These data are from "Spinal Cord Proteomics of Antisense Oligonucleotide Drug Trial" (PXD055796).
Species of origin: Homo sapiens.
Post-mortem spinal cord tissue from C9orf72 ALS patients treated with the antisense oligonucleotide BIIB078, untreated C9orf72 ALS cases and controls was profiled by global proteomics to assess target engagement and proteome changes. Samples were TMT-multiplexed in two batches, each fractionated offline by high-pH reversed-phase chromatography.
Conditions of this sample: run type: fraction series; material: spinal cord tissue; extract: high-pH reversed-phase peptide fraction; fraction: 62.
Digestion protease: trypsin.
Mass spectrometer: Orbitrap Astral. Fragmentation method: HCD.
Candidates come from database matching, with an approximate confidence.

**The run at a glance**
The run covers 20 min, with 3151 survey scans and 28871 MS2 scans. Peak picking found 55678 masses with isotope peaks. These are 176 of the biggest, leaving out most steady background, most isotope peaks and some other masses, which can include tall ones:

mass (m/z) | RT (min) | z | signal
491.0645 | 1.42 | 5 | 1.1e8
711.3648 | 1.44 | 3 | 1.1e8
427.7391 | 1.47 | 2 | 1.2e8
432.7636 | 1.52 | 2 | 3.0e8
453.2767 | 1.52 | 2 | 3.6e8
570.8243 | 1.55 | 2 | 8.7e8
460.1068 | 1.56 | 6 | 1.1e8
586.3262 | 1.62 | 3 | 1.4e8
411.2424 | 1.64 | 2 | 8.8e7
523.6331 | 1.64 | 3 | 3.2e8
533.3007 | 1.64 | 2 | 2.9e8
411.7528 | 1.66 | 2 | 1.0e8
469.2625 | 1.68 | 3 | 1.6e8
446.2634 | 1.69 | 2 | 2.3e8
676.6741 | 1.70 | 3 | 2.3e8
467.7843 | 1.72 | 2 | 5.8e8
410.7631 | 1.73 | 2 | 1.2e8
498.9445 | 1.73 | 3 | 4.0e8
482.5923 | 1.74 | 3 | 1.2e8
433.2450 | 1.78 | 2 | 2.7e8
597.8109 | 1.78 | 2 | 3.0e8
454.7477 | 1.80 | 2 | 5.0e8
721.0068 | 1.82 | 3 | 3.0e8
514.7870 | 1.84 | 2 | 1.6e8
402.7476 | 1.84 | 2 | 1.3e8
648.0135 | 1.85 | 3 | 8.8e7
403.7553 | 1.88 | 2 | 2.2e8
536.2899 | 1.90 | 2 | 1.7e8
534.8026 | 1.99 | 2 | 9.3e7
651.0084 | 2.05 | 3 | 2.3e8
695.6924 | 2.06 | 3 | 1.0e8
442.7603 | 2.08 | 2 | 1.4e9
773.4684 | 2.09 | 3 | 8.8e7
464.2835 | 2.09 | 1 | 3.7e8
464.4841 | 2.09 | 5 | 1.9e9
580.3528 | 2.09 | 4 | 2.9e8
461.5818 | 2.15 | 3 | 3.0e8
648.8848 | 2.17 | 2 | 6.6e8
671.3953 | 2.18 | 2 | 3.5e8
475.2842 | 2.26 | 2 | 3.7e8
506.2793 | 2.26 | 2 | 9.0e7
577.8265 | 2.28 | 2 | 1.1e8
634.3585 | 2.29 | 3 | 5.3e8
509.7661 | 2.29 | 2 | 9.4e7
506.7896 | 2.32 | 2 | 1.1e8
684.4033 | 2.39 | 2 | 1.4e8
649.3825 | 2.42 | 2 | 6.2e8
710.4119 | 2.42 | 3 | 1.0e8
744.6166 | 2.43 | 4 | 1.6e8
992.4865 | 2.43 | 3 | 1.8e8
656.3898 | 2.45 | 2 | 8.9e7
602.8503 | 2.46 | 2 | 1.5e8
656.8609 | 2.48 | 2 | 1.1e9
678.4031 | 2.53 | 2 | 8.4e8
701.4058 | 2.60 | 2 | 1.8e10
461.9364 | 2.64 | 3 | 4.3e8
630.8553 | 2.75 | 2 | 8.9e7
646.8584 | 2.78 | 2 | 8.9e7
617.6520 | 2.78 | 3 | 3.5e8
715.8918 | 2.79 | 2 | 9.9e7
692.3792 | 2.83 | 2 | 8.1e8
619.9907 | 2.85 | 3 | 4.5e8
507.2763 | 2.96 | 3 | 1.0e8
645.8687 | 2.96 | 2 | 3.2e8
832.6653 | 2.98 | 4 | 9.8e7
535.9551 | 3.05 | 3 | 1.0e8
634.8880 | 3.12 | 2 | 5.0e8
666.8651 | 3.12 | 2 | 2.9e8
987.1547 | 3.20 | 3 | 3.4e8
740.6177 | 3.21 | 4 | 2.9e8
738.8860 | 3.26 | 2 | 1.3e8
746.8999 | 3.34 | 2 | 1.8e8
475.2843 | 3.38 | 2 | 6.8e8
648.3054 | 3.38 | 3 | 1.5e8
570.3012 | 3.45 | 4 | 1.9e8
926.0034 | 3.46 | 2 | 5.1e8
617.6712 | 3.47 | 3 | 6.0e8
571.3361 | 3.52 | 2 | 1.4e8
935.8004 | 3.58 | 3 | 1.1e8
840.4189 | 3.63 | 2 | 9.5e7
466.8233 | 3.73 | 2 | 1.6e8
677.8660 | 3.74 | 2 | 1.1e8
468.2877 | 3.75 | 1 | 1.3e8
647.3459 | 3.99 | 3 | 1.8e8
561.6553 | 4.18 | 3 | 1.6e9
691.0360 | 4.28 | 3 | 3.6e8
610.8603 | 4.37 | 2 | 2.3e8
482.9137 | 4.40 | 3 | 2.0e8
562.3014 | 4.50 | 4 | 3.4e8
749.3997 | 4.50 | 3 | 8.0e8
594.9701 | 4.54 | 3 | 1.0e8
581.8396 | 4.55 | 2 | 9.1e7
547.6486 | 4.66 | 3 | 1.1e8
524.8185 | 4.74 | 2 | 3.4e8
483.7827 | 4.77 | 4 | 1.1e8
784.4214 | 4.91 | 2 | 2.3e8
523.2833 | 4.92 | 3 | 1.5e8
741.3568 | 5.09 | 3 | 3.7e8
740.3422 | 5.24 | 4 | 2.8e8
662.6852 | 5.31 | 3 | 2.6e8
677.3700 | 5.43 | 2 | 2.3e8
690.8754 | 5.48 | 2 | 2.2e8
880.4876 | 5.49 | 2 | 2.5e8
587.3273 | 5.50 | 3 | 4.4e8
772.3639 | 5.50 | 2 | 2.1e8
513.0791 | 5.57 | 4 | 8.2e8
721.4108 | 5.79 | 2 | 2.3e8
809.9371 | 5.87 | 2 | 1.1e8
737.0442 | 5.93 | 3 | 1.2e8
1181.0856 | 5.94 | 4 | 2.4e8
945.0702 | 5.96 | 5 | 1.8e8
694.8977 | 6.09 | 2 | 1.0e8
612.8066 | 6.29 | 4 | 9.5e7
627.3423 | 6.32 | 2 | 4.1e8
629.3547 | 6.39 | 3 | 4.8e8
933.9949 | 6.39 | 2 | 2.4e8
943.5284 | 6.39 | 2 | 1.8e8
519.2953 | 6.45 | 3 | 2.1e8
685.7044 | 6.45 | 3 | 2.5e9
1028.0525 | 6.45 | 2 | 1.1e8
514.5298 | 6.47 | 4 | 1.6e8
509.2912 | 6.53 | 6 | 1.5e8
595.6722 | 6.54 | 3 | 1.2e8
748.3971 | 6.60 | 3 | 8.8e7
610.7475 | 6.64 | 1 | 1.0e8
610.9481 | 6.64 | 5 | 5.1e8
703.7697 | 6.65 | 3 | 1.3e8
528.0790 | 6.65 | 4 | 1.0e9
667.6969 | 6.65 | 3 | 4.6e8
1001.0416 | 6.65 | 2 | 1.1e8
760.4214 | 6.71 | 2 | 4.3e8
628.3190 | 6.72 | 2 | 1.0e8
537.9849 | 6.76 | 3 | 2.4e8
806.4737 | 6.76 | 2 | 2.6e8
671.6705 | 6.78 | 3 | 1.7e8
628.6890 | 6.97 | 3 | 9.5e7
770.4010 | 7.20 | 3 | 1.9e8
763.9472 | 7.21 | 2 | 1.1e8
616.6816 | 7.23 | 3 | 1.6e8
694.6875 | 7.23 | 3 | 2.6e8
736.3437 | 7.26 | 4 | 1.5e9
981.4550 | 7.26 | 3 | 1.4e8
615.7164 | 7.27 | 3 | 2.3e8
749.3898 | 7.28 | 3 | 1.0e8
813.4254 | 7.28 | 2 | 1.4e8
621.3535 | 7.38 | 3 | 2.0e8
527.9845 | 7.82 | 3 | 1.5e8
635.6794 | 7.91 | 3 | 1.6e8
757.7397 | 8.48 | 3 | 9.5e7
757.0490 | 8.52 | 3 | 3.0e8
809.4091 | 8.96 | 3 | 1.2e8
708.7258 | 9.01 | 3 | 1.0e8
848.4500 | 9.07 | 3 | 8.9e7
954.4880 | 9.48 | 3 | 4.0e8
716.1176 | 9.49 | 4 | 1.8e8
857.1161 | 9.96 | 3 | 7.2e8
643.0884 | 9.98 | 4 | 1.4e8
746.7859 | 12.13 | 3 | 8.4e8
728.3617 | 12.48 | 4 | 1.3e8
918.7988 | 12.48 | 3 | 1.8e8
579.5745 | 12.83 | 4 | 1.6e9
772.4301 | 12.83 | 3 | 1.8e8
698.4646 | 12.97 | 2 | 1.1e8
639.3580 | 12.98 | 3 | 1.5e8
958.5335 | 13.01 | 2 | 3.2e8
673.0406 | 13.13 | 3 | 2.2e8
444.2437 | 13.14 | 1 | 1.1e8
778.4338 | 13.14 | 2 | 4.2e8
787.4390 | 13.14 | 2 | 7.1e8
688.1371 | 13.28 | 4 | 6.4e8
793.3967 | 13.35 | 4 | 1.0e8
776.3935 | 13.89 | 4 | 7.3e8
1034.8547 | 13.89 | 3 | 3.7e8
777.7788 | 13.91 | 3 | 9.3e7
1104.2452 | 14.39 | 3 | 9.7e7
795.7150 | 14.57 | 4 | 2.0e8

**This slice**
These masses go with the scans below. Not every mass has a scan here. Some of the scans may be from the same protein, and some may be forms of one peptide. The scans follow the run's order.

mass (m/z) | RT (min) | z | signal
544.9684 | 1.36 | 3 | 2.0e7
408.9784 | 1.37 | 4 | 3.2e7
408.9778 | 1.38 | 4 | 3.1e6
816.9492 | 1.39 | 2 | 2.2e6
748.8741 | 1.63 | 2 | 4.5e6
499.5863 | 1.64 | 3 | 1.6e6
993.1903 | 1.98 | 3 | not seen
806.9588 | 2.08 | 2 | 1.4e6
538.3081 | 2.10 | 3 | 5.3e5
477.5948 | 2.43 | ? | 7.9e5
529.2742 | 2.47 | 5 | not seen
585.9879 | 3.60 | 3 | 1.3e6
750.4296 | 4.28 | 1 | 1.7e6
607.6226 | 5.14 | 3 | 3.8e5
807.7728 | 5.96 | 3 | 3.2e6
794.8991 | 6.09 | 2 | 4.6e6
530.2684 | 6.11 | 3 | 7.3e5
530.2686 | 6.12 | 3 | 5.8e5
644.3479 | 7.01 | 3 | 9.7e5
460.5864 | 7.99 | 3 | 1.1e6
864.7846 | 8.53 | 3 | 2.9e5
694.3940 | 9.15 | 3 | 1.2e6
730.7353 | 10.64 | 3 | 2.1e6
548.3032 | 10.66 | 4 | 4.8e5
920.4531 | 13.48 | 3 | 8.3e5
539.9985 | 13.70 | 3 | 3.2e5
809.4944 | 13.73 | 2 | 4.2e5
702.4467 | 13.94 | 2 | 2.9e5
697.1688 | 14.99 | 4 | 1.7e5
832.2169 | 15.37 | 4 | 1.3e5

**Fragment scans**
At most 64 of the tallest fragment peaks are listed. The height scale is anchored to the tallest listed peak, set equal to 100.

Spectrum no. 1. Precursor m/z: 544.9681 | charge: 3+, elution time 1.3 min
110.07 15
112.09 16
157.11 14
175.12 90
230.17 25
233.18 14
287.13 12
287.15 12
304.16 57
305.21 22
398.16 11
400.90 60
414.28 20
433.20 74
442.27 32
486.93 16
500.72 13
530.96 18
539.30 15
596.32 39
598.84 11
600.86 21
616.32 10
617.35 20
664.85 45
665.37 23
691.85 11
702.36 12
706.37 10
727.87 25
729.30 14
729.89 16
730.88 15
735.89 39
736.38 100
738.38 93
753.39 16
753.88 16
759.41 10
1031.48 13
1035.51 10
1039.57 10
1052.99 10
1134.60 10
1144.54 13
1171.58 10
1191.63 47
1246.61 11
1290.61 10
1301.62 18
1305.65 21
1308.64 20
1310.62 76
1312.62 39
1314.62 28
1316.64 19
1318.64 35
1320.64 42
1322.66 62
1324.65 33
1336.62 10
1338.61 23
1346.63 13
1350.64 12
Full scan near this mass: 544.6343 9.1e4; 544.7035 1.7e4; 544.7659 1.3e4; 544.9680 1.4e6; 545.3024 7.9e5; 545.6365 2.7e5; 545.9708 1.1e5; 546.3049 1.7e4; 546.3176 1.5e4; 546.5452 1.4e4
Best candidate: [TMTpro]-HGGPK[TMTpro]DEER - 99%
From: Superoxide dismutase [Cu-Zn] (SOD1, P00441)
Peak labels:
110.07 → imm(H)
112.09 → imm(R-NH3)
157.11 → y1-H2O
175.12 → y1
287.13 → y2-NH3
304.16 → y2
305.21 → intact tag
414.28 → a1
433.20 → y3
442.27 → b1
539.30 → y6++
596.32 → y8++
665.37 → b7++
729.89 → b8++
1134.60 → y7
1191.63 → y8

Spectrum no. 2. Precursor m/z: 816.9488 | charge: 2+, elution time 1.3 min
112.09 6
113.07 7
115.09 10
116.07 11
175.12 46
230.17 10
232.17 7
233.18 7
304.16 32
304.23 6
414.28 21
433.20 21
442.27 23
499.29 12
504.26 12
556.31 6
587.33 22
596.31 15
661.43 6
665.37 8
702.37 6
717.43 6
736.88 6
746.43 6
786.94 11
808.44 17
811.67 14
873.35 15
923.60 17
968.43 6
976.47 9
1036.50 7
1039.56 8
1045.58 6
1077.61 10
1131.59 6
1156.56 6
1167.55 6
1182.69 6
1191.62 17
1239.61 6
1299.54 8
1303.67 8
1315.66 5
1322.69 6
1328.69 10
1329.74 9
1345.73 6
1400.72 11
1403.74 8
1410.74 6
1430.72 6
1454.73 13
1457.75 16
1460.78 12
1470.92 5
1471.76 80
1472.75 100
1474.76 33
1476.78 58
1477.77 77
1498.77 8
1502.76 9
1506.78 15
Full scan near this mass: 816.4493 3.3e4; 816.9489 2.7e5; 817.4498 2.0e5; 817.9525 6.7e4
The same neutral mass as scan 1, in a different charge state and at about the same time. The peaks in common include scan 1's b1, b7++, y1, y2, y3, y8 and y8++.
Best candidate: [TMTpro]-HGGPK[TMTpro]DEER - 99%
From: Superoxide dismutase [Cu-Zn] (SOD1, P00441)
Peak labels:
112.09 → imm(R-NH3)
175.12 → y1
304.16 → y2
414.28 → a1
433.20 → y3
442.27 → b1
499.29 → b2
556.31 → b3
596.31 → y8++
665.37 → b7++
808.44 → p-NH3++
1182.69 → b6-H2O
1191.62 → y8
1329.74 → b7

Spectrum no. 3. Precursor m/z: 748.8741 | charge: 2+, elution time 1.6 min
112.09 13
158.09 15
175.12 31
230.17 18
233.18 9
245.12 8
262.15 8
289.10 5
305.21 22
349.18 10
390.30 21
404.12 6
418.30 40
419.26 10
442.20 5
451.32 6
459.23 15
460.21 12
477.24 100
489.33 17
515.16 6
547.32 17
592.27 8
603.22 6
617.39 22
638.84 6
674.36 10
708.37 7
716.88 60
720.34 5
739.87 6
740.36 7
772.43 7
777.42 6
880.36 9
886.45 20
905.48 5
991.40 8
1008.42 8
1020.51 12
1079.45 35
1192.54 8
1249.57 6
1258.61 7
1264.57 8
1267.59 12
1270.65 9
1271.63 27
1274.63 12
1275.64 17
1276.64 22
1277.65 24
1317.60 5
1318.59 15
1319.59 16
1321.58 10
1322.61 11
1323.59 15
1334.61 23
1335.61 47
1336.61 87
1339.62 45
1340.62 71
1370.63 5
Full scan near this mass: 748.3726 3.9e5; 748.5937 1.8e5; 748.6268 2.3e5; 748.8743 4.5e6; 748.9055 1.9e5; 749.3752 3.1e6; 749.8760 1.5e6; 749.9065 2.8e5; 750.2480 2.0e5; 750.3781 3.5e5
Best candidate: [TMTpro]-LAQC[Carbamidomethyl]QDQSSR - 99%
From: Olfactomedin-like protein 3 (OLFML3, Q9NRN5)
Peak labels:
112.09 → imm(R-NH3)
158.09 → y1-NH3
175.12 → y1
245.12 → y2-NH3
262.15 → y2
305.21 → intact tag
349.18 → y3
390.30 → a1
404.12 → internal C[Carbamidomethyl]QD
418.30 → b1
459.23 → y4-H2O
460.21 → y4-NH3
477.24 → y4
489.33 → b2
592.27 → y5
617.39 → b3
739.87 → p-H2O++
740.36 → p-NH3++
777.42 → b4
880.36 → y7
905.48 → b5
991.40 → y8-NH3
1008.42 → y8
1020.51 → b6
1079.45 → y9

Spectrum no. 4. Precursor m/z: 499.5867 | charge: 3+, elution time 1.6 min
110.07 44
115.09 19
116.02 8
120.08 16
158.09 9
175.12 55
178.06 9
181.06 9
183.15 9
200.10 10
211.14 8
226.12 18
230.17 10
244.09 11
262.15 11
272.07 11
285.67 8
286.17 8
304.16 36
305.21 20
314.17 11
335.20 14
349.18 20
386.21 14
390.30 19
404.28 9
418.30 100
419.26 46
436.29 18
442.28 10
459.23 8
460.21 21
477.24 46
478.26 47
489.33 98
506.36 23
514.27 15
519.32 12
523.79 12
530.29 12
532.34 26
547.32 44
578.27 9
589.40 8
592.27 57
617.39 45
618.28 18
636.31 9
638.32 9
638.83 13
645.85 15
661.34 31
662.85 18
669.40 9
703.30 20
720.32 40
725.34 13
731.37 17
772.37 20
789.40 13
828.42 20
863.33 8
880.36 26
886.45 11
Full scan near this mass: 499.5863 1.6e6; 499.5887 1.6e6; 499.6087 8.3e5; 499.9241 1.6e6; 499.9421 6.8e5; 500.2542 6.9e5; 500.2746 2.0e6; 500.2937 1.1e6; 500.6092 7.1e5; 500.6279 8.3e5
Same neutral mass as scan 3, in a different charge state and at about the same time. Shared peaks include scan 3's b2, b3, y1, y2, y3, y4, y5 and y7.
Best candidate: [TMTpro]-LAQC[Carbamidomethyl]QDQSSR - 99%
From: Olfactomedin-like protein 3 (OLFML3, Q9NRN5)
Peak labels:
158.09 → y1-NH3
175.12 → y1
200.10 → internal AQ
262.15 → y2
305.21 → intact tag
349.18 → y3
390.30 → a1
418.30 → b1
459.23 → y4-H2O
460.21 → y4-NH3
477.24 → y4
489.33 → b2
589.40 → a3
592.27 → y5
617.39 → b3
703.30 → y6-NH3
720.32 → y6
863.33 → y7-NH3
880.36 → y7

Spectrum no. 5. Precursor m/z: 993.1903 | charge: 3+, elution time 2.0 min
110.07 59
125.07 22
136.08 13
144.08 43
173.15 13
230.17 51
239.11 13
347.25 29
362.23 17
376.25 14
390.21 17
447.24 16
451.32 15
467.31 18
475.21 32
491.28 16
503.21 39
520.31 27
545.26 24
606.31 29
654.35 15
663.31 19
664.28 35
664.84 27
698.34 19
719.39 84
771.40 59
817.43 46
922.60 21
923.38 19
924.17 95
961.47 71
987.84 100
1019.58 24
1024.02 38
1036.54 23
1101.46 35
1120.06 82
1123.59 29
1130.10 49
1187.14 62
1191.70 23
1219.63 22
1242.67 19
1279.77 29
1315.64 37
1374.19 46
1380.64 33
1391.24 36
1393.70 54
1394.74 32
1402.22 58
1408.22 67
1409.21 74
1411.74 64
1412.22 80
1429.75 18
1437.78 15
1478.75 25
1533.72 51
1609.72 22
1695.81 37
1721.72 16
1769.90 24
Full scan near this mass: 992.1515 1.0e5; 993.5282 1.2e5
Best candidate: [TMTpro]-ADDLGK[TMTpro]GGN[Deamidated]EESTK[TMTpro]TGNAGSR - 60% / [TMTpro]-ADDLGK[TMTpro]GGNEESTK[TMTpro]TGN[Deamidated]AGSR - 10%
The peaks do not settle the modification site.
From: Superoxide dismutase [Cu-Zn] (SOD1, P00441), if the peptide is right
Peak labels (first sequence):
376.25 → b1
390.21 → y4
491.28 → b2
606.31 → b3
719.39 → b4
1130.10 → y17++
1191.70 → b6-NH3
1393.70 → b20-NH3++
1394.74 → y11-NH3
1402.22 → b20++
1411.74 → y11
1437.78 → b9
1695.81 → y14-NH3

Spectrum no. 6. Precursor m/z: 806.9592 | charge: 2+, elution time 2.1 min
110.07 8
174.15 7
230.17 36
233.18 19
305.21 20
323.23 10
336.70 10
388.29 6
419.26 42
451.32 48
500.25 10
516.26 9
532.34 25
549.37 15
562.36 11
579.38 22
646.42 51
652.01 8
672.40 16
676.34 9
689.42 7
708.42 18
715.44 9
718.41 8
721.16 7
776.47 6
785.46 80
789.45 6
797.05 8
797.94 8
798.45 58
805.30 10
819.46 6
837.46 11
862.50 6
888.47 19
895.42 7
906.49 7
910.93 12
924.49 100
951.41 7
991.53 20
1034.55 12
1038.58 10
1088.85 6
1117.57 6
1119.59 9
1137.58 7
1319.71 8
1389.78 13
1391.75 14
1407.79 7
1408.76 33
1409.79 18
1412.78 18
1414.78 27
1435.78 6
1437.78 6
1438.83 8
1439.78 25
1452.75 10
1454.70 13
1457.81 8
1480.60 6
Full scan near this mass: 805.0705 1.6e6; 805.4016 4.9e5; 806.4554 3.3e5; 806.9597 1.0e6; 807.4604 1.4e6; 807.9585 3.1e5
Best candidate: [TMTpro]-NLR[Deamidated]SEEQK[TMTpro] - 90%
From: Protein LYRIC (MTDH, Q86UE4)
Peak labels:
305.21 → intact tag
419.26 → b1
451.32 → y1
532.34 → b2
562.36 → y2-NH3
579.38 → y2
672.40 → b3-NH3
689.42 → b3
708.42 → y3
776.47 → b4
797.94 → p-H2O++
798.45 → p-NH3++
819.46 → y4-H2O
837.46 → y4
888.47 → b5-NH3
906.49 → y5-H2O
924.49 → y5
1034.55 → b6

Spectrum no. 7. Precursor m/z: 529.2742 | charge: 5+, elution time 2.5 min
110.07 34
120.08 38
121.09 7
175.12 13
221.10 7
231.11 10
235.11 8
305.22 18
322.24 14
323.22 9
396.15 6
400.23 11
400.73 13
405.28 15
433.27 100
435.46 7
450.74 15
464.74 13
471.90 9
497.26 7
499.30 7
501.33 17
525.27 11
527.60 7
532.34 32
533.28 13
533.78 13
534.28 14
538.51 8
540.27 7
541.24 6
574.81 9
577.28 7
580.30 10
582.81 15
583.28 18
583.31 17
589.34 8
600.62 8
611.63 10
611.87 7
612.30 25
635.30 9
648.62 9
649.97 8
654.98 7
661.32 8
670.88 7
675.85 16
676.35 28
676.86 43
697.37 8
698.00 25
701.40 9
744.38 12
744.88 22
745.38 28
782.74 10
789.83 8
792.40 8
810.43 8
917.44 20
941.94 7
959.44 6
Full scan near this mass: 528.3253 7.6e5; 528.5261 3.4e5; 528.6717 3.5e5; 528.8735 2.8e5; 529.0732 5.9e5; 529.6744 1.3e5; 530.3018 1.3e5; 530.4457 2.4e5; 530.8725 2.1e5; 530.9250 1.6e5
Best candidate: [TMTpro]-QVQFSEEHWVHESGRPVQR selected as M+3 - 99%
From: Basement membrane-specific heparan sulfate proteoglycan core protein (HSPG2, P98160)
Peak labels:
110.07 → imm(H)
120.08 → imm(F)
121.09 → imm(F) iso1
175.12 → y1
305.22 → intact tag
396.15 → internal EEH
400.23 → y7++
400.73 → y7++ iso1
405.28 → a1
433.27 → b1
499.30 → y4
525.27 → p-NH3^5
532.34 → b2
533.28 → y9++
533.78 → y9++ iso1
534.28 → y9++ iso2
582.81 → y10++
583.31 → y10++ iso1
611.63 → y15+++
675.85 → y11++
676.35 → y11++ iso1
744.38 → y12++
744.88 → y12++ iso1
745.38 → y12++ iso2

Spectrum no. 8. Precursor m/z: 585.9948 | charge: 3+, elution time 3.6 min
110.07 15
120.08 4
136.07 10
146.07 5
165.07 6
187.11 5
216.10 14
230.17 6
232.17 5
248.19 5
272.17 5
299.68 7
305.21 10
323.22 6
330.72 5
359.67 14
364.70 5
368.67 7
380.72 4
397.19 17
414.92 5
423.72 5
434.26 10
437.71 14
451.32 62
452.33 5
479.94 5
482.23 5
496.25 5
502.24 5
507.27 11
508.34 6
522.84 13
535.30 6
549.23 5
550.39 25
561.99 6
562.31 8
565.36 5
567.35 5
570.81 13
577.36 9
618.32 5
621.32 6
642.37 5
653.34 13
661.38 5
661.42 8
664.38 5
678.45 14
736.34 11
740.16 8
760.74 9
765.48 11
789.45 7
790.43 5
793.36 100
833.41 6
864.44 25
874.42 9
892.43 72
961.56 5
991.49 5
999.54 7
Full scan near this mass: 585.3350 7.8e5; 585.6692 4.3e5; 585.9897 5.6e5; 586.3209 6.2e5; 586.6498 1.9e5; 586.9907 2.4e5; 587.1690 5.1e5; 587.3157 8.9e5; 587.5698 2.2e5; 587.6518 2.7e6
Best candidate: [TMTpro]-SDGGDGVVSQVK[TMTpro] - 99%
From: Contactin-1 (CNTN1, Q12860)
Peak labels:
187.11 → internal VS
216.10 → internal SQ
305.21 → intact tag
451.32 → y1
507.27 → b2
550.39 → y2
661.42 → y3-NH3
678.45 → y3
736.34 → b5
765.48 → y4
793.36 → b6
864.44 → a7
874.42 → b7-H2O
892.43 → b7
991.49 → b8

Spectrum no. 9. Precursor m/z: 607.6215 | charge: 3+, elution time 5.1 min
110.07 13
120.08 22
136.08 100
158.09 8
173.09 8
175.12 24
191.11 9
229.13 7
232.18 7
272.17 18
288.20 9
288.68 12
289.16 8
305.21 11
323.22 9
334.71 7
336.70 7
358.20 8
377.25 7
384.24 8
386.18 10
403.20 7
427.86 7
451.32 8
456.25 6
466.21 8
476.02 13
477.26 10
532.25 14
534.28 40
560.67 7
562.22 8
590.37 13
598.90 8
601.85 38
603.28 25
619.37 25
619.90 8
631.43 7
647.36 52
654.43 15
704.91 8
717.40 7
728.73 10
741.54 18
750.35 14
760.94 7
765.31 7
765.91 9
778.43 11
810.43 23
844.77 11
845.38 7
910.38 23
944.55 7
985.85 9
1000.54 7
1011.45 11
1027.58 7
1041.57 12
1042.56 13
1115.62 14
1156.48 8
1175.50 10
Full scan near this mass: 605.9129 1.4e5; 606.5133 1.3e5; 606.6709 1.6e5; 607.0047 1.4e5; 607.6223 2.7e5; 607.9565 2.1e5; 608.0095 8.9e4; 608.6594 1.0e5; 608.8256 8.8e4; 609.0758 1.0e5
Best candidate: [TMTpro]-DGGIYTC[Carbamidomethyl]FAENNR - 99%
From: Contactin-1 (CNTN1, Q12860)
Peak labels:
120.08 → imm(F)
136.08 → imm(Y)
158.09 → y1-NH3
175.12 → y1
289.16 → y2
305.21 → intact tag
386.18 → y3-NH3
403.20 → y3
477.26 → b2
532.25 → y4
534.28 → b3
603.28 → y5
619.37 → a4
647.36 → b4
750.35 → y6
810.43 → b5
910.38 → y7
1156.48 → y9-H2O

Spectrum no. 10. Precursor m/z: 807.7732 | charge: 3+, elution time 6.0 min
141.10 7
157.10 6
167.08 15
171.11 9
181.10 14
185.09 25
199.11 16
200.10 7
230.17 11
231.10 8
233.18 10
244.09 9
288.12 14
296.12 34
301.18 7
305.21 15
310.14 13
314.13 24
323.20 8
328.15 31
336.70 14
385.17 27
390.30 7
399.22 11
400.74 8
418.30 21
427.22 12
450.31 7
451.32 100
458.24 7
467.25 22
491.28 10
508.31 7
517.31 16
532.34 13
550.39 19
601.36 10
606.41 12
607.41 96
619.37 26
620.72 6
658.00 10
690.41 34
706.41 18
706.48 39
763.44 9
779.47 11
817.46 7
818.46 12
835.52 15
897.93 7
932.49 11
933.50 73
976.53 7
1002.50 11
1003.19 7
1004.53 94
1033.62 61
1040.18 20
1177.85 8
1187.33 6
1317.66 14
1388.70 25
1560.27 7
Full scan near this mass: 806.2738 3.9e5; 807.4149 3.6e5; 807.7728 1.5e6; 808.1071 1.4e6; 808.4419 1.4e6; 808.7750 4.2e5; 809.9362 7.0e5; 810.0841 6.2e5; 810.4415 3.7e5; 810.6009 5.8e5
Best candidate: [TMTpro]-INSAQDAPSEAPTEVGVK[TMTpro] - 99%
From: Contactin-1 (CNTN1, Q12860)
Peak labels:
157.10 → internal VG
167.08 → internal PS-H2O
171.11 → internal PT-CO
181.10 → internal PT-H2O
185.09 → internal PS
199.11 → internal PT
200.10 → internal AQ
231.10 → internal TE
244.09 → internal QD
288.12 → internal SEA
296.12 → internal PSE-H2O
305.21 → intact tag
310.14 → internal PTE-H2O
314.13 → internal PSE
328.15 → internal PTE
385.17 → internal APSE
390.30 → a1
418.30 → b1
427.22 → internal PTEV
451.32 → y1
508.31 → y7-H2O++
517.31 → y7++
532.34 → b2
550.39 → y2
601.36 → b3-H2O
607.41 → y3
619.37 → b3
690.41 → b4
706.48 → y4
818.46 → b5
835.52 → y5
933.50 → b6
976.53 → a7
1002.50 → y17++
1004.53 → b7
1033.62 → y7
1317.66 → b10
1388.70 → b11

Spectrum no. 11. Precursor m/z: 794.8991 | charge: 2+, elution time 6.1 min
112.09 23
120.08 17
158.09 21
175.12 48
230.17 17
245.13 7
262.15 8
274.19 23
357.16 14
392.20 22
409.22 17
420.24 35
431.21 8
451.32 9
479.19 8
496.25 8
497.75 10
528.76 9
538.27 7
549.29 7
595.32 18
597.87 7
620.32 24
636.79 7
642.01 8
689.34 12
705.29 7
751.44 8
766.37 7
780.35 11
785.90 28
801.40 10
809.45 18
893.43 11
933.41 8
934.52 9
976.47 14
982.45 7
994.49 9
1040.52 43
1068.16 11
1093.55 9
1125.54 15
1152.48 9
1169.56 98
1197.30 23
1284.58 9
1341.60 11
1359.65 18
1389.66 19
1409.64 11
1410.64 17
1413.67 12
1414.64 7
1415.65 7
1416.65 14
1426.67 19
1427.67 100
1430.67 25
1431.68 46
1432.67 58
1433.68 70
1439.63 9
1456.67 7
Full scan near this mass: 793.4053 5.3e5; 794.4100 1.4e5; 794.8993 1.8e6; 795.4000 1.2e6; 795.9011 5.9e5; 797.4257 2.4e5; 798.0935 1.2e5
Best candidate: [TMTpro]-DEAC[Carbamidomethyl]LTVSFSR - 99%
From: Geranylgeranyl transferase type-2 subunit alpha (RABGGTA, Q92696)
Peak labels:
112.09 → imm(R-NH3)
120.08 → imm(F)
158.09 → y1-NH3
175.12 → y1
245.13 → y2-NH3
262.15 → y2
392.20 → y3-NH3
409.22 → y3
420.24 → b1
496.25 → y4
549.29 → b2
595.32 → y5
620.32 → b3
780.35 → b4
785.90 → p-H2O++
809.45 → y7
893.43 → b5
976.47 → b6-H2O
994.49 → b6
1040.52 → y9
1093.55 → b7
1169.56 → y10

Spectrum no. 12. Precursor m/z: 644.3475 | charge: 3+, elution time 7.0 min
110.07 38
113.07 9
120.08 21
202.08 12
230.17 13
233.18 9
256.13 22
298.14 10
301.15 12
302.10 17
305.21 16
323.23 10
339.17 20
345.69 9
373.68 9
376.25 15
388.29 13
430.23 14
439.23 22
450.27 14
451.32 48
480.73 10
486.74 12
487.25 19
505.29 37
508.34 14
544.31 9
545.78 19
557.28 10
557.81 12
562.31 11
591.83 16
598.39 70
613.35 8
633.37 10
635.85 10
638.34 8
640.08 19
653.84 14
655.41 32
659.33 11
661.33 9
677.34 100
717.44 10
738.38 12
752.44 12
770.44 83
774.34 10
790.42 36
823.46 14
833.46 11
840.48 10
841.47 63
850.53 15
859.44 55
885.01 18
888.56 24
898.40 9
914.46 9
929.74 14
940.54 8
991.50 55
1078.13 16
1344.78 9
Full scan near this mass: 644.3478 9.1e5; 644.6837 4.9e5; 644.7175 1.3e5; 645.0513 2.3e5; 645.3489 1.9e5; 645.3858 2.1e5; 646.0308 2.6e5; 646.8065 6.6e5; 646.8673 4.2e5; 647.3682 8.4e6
Best candidate: [TMTpro]-AEGDISNVAN[Deamidated]GFK[TMTpro] - 99%
From: Ataxin-10 (ATXN10, Q9UBB4)
Peak labels:
120.08 → imm(F)
202.08 → internal SN
301.15 → internal SNV
302.10 → internal EGD
305.21 → intact tag
376.25 → b1
451.32 → y1
505.29 → b2
544.31 → b3-H2O
562.31 → b3
598.39 → y2
638.34 → p-H2O+++
655.41 → y3
659.33 → b4-H2O
677.34 → b4
770.44 → y4
790.42 → b5
841.47 → y5
859.44 → b6-H2O
940.54 → y6
991.50 → b7

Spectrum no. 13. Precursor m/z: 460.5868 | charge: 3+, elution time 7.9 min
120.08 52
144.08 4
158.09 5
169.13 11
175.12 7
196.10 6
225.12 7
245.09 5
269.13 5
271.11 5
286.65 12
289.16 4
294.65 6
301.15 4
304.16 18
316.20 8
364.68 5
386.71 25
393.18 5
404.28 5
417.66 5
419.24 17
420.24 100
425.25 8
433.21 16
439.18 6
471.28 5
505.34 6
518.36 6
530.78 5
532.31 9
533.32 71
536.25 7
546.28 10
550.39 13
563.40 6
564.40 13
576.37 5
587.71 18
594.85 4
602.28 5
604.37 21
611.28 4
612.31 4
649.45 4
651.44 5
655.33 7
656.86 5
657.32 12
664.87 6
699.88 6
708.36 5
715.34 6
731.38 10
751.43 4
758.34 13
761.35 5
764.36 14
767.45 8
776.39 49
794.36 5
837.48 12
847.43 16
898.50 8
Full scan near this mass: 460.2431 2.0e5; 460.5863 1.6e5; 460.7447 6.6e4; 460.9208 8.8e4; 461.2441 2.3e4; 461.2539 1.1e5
Best candidate: [TMTpro]-DLAFEVPER - 95%
From: KAT8 regulatory NSL complex subunit 3 (KANSL3, Q9P2N6)
Peak labels:
120.08 → imm(F)
158.09 → y1-NH3
175.12 → y1
304.16 → y2
420.24 → b1
533.32 → b2
576.37 → a3
604.37 → b3
612.31 → y5-NH3
751.43 → b4
776.39 → y6
847.43 → y7

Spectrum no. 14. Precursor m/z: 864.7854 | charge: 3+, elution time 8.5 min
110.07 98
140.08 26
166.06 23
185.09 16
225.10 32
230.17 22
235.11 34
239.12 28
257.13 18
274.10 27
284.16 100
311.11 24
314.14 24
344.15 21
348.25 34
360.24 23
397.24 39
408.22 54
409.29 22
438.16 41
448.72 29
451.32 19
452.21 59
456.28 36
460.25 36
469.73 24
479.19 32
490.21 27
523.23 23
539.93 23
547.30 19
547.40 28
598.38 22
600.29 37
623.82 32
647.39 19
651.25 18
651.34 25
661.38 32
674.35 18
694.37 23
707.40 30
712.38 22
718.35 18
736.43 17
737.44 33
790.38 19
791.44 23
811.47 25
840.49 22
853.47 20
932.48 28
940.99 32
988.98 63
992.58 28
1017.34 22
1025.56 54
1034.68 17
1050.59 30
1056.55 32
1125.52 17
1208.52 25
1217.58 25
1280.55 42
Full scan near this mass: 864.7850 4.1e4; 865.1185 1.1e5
Best candidate: SPVISIDPPSSTVQQGQDASFK[TMTpro] - 80%
From: Basement membrane-specific heparan sulfate proteoglycan core protein (HSPG2, P98160), if the peptide is right
Peak labels:
185.09 → b2
284.16 → b3
397.24 → b4
451.32 → y1
598.38 → y2
694.37 → b7-H2O
712.38 → b7
791.44 → b8-H2O
853.47 → y5-H2O
932.48 → y15-NH3++
940.99 → y15++
1056.55 → y7

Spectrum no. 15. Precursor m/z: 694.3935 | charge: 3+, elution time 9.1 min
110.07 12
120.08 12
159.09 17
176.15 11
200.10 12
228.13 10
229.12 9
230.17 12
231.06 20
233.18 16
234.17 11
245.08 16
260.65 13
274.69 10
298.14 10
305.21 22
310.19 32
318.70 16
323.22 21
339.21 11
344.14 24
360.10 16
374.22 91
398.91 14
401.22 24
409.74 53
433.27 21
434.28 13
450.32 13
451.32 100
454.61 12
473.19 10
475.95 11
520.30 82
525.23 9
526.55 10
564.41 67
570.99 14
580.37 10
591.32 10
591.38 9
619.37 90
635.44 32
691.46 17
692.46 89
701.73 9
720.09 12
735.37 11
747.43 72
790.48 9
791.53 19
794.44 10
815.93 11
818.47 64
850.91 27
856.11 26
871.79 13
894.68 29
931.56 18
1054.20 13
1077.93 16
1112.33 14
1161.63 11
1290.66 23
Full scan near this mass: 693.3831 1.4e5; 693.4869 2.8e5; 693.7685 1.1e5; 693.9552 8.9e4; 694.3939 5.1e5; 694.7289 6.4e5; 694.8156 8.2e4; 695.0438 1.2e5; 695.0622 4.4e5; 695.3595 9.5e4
Best candidate: [TMTpro]-SQVQALDDEVGALK[TMTpro] - 99%
From: Multimerin-2 (MMRN2, Q9H8L6)
Peak labels:
200.10 → internal QA
228.13 → internal QV
229.12 → internal LD
231.06 → internal DD
245.08 → internal DE
305.21 → intact tag
344.14 → internal LDD
360.10 → internal DDE
451.32 → y1
473.19 → internal LDDE
520.30 → b2
564.41 → y2
591.38 → a3
619.37 → b3
635.44 → y3
692.46 → y4
747.43 → b4
791.53 → y5
818.47 → b5
931.56 → b6
1290.66 → b9

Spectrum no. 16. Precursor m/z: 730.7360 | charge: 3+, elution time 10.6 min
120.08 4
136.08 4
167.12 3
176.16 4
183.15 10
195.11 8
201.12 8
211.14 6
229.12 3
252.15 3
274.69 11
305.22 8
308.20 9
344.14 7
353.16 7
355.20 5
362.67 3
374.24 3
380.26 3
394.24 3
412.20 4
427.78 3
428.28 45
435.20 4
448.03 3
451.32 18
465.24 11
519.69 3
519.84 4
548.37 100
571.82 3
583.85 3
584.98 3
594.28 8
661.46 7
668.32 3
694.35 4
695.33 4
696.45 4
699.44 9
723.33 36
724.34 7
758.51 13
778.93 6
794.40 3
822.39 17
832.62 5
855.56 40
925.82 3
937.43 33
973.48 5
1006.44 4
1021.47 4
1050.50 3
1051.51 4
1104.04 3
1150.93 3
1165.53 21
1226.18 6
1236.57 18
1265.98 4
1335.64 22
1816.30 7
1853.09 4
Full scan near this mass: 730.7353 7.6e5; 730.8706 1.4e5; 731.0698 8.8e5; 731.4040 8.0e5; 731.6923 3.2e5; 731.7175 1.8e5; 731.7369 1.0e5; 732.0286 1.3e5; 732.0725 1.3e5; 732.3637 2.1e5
Best candidate: [TMTpro]-C[Carbamidomethyl]EEVDIDAVPPLPK[TMTpro] - 99%
From: Mimecan (OGN, P20774)
Peak labels:
167.12 → internal PP-CO
183.15 → internal PL-CO
195.11 → internal PP
201.12 → internal EV-CO
211.14 → internal PL
229.12 → internal EV
274.69 → y2++
305.22 → intact tag
308.20 → internal PPL
344.14 → internal EVD
428.28 → y5++
451.32 → y1
465.24 → b1
548.37 → y2
594.28 → b2
661.46 → y3
695.33 → a3
723.33 → b3
758.51 → y4
794.40 → a4
822.39 → b4
855.56 → y5
937.43 → b5
1050.50 → b6
1165.53 → b7
1236.57 → b8
1335.64 → b9

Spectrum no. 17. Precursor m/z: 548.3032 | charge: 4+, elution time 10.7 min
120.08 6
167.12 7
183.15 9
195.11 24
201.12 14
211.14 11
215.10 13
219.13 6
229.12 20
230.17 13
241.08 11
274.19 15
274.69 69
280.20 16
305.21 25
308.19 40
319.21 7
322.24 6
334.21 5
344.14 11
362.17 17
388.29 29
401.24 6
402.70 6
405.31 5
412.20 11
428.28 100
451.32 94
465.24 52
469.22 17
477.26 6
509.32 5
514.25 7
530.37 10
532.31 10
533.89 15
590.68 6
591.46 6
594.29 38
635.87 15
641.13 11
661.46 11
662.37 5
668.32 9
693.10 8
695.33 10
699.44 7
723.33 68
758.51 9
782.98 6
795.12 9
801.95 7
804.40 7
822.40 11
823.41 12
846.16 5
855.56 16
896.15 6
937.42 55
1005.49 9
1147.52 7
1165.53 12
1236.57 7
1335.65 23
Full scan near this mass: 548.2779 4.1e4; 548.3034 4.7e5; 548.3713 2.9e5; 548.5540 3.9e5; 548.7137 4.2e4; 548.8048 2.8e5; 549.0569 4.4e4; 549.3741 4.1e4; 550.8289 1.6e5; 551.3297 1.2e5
Same neutral mass as scan 16, in a different charge state and at about the same time. Shared peaks include scan 16's b8, b9, y1, y2++, y3, y4, y5 and y5++.
Best candidate: [TMTpro]-C[Carbamidomethyl]EEVDIDAVPPLPK[TMTpro] - 99%
From: Mimecan (OGN, P20774)
Peak labels:
167.12 → internal PP-CO
183.15 → internal PL-CO
195.11 → internal PP
201.12 → internal EV-CO
211.14 → internal PL
215.10 → internal VD
229.12 → internal EV
274.69 → y2++
305.21 → intact tag
308.19 → internal PPL
344.14 → internal EVD
428.28 → y5++
451.32 → y1
465.24 → b1
594.29 → b2
661.46 → y3
695.33 → a3
723.33 → b3
758.51 → y4
822.40 → b4
855.56 → y5
937.42 → b5
1147.52 → b7-H2O
1165.53 → b7
1236.57 → b8
1335.65 → b9

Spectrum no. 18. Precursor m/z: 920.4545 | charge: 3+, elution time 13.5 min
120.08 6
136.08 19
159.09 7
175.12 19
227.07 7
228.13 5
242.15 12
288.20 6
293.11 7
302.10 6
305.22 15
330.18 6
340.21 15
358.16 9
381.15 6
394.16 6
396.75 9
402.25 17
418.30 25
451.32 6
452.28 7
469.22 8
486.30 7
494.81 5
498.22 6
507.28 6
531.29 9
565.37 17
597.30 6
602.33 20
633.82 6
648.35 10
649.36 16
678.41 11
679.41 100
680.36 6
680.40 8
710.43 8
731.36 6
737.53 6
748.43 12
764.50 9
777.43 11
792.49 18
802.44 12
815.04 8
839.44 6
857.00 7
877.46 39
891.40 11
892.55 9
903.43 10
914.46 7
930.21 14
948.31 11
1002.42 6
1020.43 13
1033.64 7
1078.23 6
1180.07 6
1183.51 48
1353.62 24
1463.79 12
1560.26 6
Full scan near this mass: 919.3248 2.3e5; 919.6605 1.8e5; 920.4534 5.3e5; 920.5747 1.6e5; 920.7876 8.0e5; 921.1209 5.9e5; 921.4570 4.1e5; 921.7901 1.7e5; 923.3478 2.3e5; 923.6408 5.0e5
Best candidate: [TMTpro]-IFNIQLEDEGIYEC[Carbamidomethyl]EAENIR - 99%
From: Contactin-1 (CNTN1, Q12860)
Peak labels:
120.08 → imm(F)
136.08 → imm(Y)
175.12 → y1
228.13 → internal NI
242.15 → internal IQ
288.20 → y2
293.11 → internal YE
305.22 → intact tag
358.16 → internal LED
402.25 → y3
418.30 → b1
531.29 → y4
565.37 → b2
602.33 → y5
679.41 → b3
731.36 → y6
764.50 → a4
792.49 → b4
891.40 → y7
914.46 → p-H2O+++
1002.42 → y8-H2O
1020.43 → y8
1033.64 → b6
1183.51 → y9
1353.62 → y11
1463.79 → b10

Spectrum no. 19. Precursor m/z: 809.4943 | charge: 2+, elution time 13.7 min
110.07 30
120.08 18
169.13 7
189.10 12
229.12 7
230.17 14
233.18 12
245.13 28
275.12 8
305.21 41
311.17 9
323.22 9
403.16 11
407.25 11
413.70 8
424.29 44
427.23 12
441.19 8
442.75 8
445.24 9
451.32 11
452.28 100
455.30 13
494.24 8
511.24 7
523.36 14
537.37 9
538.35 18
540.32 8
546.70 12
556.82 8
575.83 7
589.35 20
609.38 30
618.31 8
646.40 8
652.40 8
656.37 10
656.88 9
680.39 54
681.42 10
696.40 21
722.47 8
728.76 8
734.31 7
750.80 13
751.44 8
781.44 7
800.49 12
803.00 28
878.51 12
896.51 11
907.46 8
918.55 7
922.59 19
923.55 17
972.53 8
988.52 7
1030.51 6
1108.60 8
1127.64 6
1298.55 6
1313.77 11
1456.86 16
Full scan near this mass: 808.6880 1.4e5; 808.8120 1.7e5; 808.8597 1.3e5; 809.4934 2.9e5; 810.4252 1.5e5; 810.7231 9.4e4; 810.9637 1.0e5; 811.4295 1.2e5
Best candidate: [TMTpro]-FPFISLASK[TMTpro] - 99%
From: Signal-induced proliferation-associated 1-like protein 1 (SIPA1L1, O43166)
Peak labels:
120.08 → imm(F)
305.21 → intact tag
424.29 → a1
445.24 → internal PFIS
451.32 → y1
452.28 → b1
538.35 → y2
609.38 → y3
696.40 → b3
722.47 → y4
800.49 → p-H2O++
878.51 → b5-H2O
896.51 → b5
922.59 → y6

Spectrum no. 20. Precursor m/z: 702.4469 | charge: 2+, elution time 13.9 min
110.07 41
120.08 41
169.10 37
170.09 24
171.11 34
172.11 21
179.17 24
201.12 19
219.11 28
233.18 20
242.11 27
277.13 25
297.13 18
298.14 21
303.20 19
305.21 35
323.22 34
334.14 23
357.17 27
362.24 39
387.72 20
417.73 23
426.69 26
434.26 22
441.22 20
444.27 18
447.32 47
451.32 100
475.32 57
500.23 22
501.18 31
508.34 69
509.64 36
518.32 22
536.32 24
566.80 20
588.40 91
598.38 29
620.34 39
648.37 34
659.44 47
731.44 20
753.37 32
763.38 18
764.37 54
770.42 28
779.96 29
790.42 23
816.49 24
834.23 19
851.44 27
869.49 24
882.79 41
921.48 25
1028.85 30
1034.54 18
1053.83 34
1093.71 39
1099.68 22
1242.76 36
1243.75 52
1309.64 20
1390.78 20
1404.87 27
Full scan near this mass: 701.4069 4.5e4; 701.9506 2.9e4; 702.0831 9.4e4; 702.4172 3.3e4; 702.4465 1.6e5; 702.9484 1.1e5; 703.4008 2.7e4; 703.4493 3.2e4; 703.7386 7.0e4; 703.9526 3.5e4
Best candidate: [TMTpro]-GLLAFFK[TMTpro] - 98%
From: Calpain-5 (CAPN5, O15484)
Peak labels:
120.08 → imm(F)
305.21 → intact tag
362.24 → b1
447.32 → a2
451.32 → y1
475.32 → b2
588.40 → b3
598.38 → y2
659.44 → b4
816.49 → y4

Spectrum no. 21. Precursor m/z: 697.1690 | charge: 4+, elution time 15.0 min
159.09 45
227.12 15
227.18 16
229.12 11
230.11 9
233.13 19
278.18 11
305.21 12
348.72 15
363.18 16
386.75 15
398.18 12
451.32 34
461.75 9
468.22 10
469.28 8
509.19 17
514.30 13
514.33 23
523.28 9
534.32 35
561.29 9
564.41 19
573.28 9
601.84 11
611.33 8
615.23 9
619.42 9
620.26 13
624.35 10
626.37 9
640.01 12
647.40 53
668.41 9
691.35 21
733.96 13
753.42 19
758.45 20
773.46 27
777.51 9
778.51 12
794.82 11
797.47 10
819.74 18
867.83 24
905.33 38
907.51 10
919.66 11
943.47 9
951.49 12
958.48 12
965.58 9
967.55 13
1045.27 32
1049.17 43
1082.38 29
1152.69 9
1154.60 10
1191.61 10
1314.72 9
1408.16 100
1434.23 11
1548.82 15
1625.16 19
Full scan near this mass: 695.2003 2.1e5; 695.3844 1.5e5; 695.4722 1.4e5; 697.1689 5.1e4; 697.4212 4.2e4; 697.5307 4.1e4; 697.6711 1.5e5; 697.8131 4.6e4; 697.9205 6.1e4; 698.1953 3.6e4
Best candidate: [TMTpro]-SAAIPYWLLLTPQHLNVIK[TMTpro] - 90%
From: Nischarin (NISCH, Q9Y2I1)
Peak labels:
159.09 → imm(W)
305.21 → intact tag
363.18 → internal PQH
451.32 → y1
514.33 → y6++
534.32 → b3
564.41 → y2
647.40 → b4
668.41 → y9-H2O++
733.96 → y10++
777.51 → y4
907.51 → b6

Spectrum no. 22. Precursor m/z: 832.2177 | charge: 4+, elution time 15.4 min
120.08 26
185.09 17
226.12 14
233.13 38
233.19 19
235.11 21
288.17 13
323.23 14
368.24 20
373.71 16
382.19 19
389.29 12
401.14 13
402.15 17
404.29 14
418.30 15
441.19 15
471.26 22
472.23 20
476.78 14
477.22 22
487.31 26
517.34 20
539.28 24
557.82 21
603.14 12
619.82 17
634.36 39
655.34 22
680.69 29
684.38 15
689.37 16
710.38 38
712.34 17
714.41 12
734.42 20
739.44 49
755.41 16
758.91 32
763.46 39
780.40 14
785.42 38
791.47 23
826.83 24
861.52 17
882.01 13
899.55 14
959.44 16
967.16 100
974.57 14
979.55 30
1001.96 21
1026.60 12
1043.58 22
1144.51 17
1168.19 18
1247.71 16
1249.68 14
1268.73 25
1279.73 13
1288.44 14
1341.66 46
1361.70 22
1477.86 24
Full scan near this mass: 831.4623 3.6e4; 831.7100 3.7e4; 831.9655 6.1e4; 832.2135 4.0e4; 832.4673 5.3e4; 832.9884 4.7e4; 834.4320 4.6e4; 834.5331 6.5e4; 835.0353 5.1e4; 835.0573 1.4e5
Best candidate: [TMTpro]-VVPYFTQTPYSFLPLPTIK[TMTpro]DAYR selected as M+1 - 30%
From: Basement membrane-specific heparan sulfate proteoglycan core protein (HSPG2, P98160), if the peptide is right
Peak labels:
120.08 → imm(F)
404.29 → b1
634.36 → y8++
739.44 → y10++
763.46 → b4
1477.86 → y10

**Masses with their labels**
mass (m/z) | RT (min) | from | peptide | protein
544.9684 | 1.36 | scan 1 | [TMTpro]-HGGPK[TMTpro]DEER | SOD1
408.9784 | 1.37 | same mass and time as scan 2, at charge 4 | [TMTpro]-HGGPK[TMTpro]DEER | SOD1
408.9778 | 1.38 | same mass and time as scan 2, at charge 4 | [TMTpro]-HGGPK[TMTpro]DEER | SOD1
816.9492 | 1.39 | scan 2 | [TMTpro]-HGGPK[TMTpro]DEER | SOD1
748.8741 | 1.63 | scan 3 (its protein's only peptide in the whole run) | [TMTpro]-LAQC[Carbamidomethyl]QDQSSR | OLFML3 (rests on one peptide)
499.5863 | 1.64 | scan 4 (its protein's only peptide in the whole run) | [TMTpro]-LAQC[Carbamidomethyl]QDQSSR | OLFML3 (rests on one peptide)
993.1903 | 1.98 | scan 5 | [TMTpro]-ADDLGK[TMTpro]GGN[Deamidated]EESTK[TMTpro]TGNAGSR (uncertain) | SOD1, if the peptide is right
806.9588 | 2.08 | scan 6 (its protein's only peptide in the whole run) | [TMTpro]-NLR[Deamidated]SEEQK[TMTpro] | MTDH (rests on one peptide)
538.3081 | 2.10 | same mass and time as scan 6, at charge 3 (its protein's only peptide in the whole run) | [TMTpro]-NLR[Deamidated]SEEQK[TMTpro] | MTDH (rests on one peptide)
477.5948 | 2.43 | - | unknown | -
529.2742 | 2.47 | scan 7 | [TMTpro]-QVQFSEEHWVHESGRPVQR selected as M+3 | HSPG2
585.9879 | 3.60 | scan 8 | [TMTpro]-SDGGDGVVSQVK[TMTpro] | CNTN1
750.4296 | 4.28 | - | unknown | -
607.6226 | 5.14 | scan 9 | [TMTpro]-DGGIYTC[Carbamidomethyl]FAENNR | CNTN1
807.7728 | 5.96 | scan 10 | [TMTpro]-INSAQDAPSEAPTEVGVK[TMTpro] | CNTN1
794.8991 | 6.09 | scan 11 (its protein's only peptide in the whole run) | [TMTpro]-DEAC[Carbamidomethyl]LTVSFSR | RABGGTA (rests on one peptide)
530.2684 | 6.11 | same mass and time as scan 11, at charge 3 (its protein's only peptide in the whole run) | [TMTpro]-DEAC[Carbamidomethyl]LTVSFSR | RABGGTA (rests on one peptide)
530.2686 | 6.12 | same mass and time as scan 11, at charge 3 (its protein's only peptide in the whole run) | [TMTpro]-DEAC[Carbamidomethyl]LTVSFSR | RABGGTA (rests on one peptide)
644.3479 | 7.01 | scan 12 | [TMTpro]-AEGDISNVAN[Deamidated]GFK[TMTpro] | ATXN10
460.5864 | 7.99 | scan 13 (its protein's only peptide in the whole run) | [TMTpro]-DLAFEVPER | KANSL3 (rests on one peptide)
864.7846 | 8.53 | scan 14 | SPVISIDPPSSTVQQGQDASFK[TMTpro] (uncertain) | HSPG2, if the peptide is right
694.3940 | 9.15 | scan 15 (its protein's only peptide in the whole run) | [TMTpro]-SQVQALDDEVGALK[TMTpro] | MMRN2 (rests on one peptide)
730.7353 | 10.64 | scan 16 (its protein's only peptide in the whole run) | [TMTpro]-C[Carbamidomethyl]EEVDIDAVPPLPK[TMTpro] | OGN (rests on one peptide)
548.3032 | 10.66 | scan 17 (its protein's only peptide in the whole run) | [TMTpro]-C[Carbamidomethyl]EEVDIDAVPPLPK[TMTpro] | OGN (rests on one peptide)
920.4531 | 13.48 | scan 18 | [TMTpro]-IFNIQLEDEGIYEC[Carbamidomethyl]EAENIR | CNTN1
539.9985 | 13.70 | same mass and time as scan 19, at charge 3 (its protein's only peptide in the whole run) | [TMTpro]-FPFISLASK[TMTpro] | SIPA1L1 (rests on one peptide)
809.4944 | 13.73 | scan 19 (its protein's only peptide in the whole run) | [TMTpro]-FPFISLASK[TMTpro] | SIPA1L1 (rests on one peptide)
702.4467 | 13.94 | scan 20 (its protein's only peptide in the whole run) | [TMTpro]-GLLAFFK[TMTpro] | CAPN5 (rests on one peptide)
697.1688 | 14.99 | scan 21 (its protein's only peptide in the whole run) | [TMTpro]-SAAIPYWLLLTPQHLNVIK[TMTpro] | NISCH (rests on one peptide)
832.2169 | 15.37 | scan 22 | [TMTpro]-VVPYFTQTPYSFLPLPTIK[TMTpro]DAYR selected as M+1 (only a guess) | HSPG2, if the peptide is right

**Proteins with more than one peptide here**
- Scans 8, 9, 10 and 18: 4 peptides of Contactin-1 (CNTN1, Q12860). These scans cover residues 297-316, 478-490, 801-818 and 980-991 of its 1018 residues.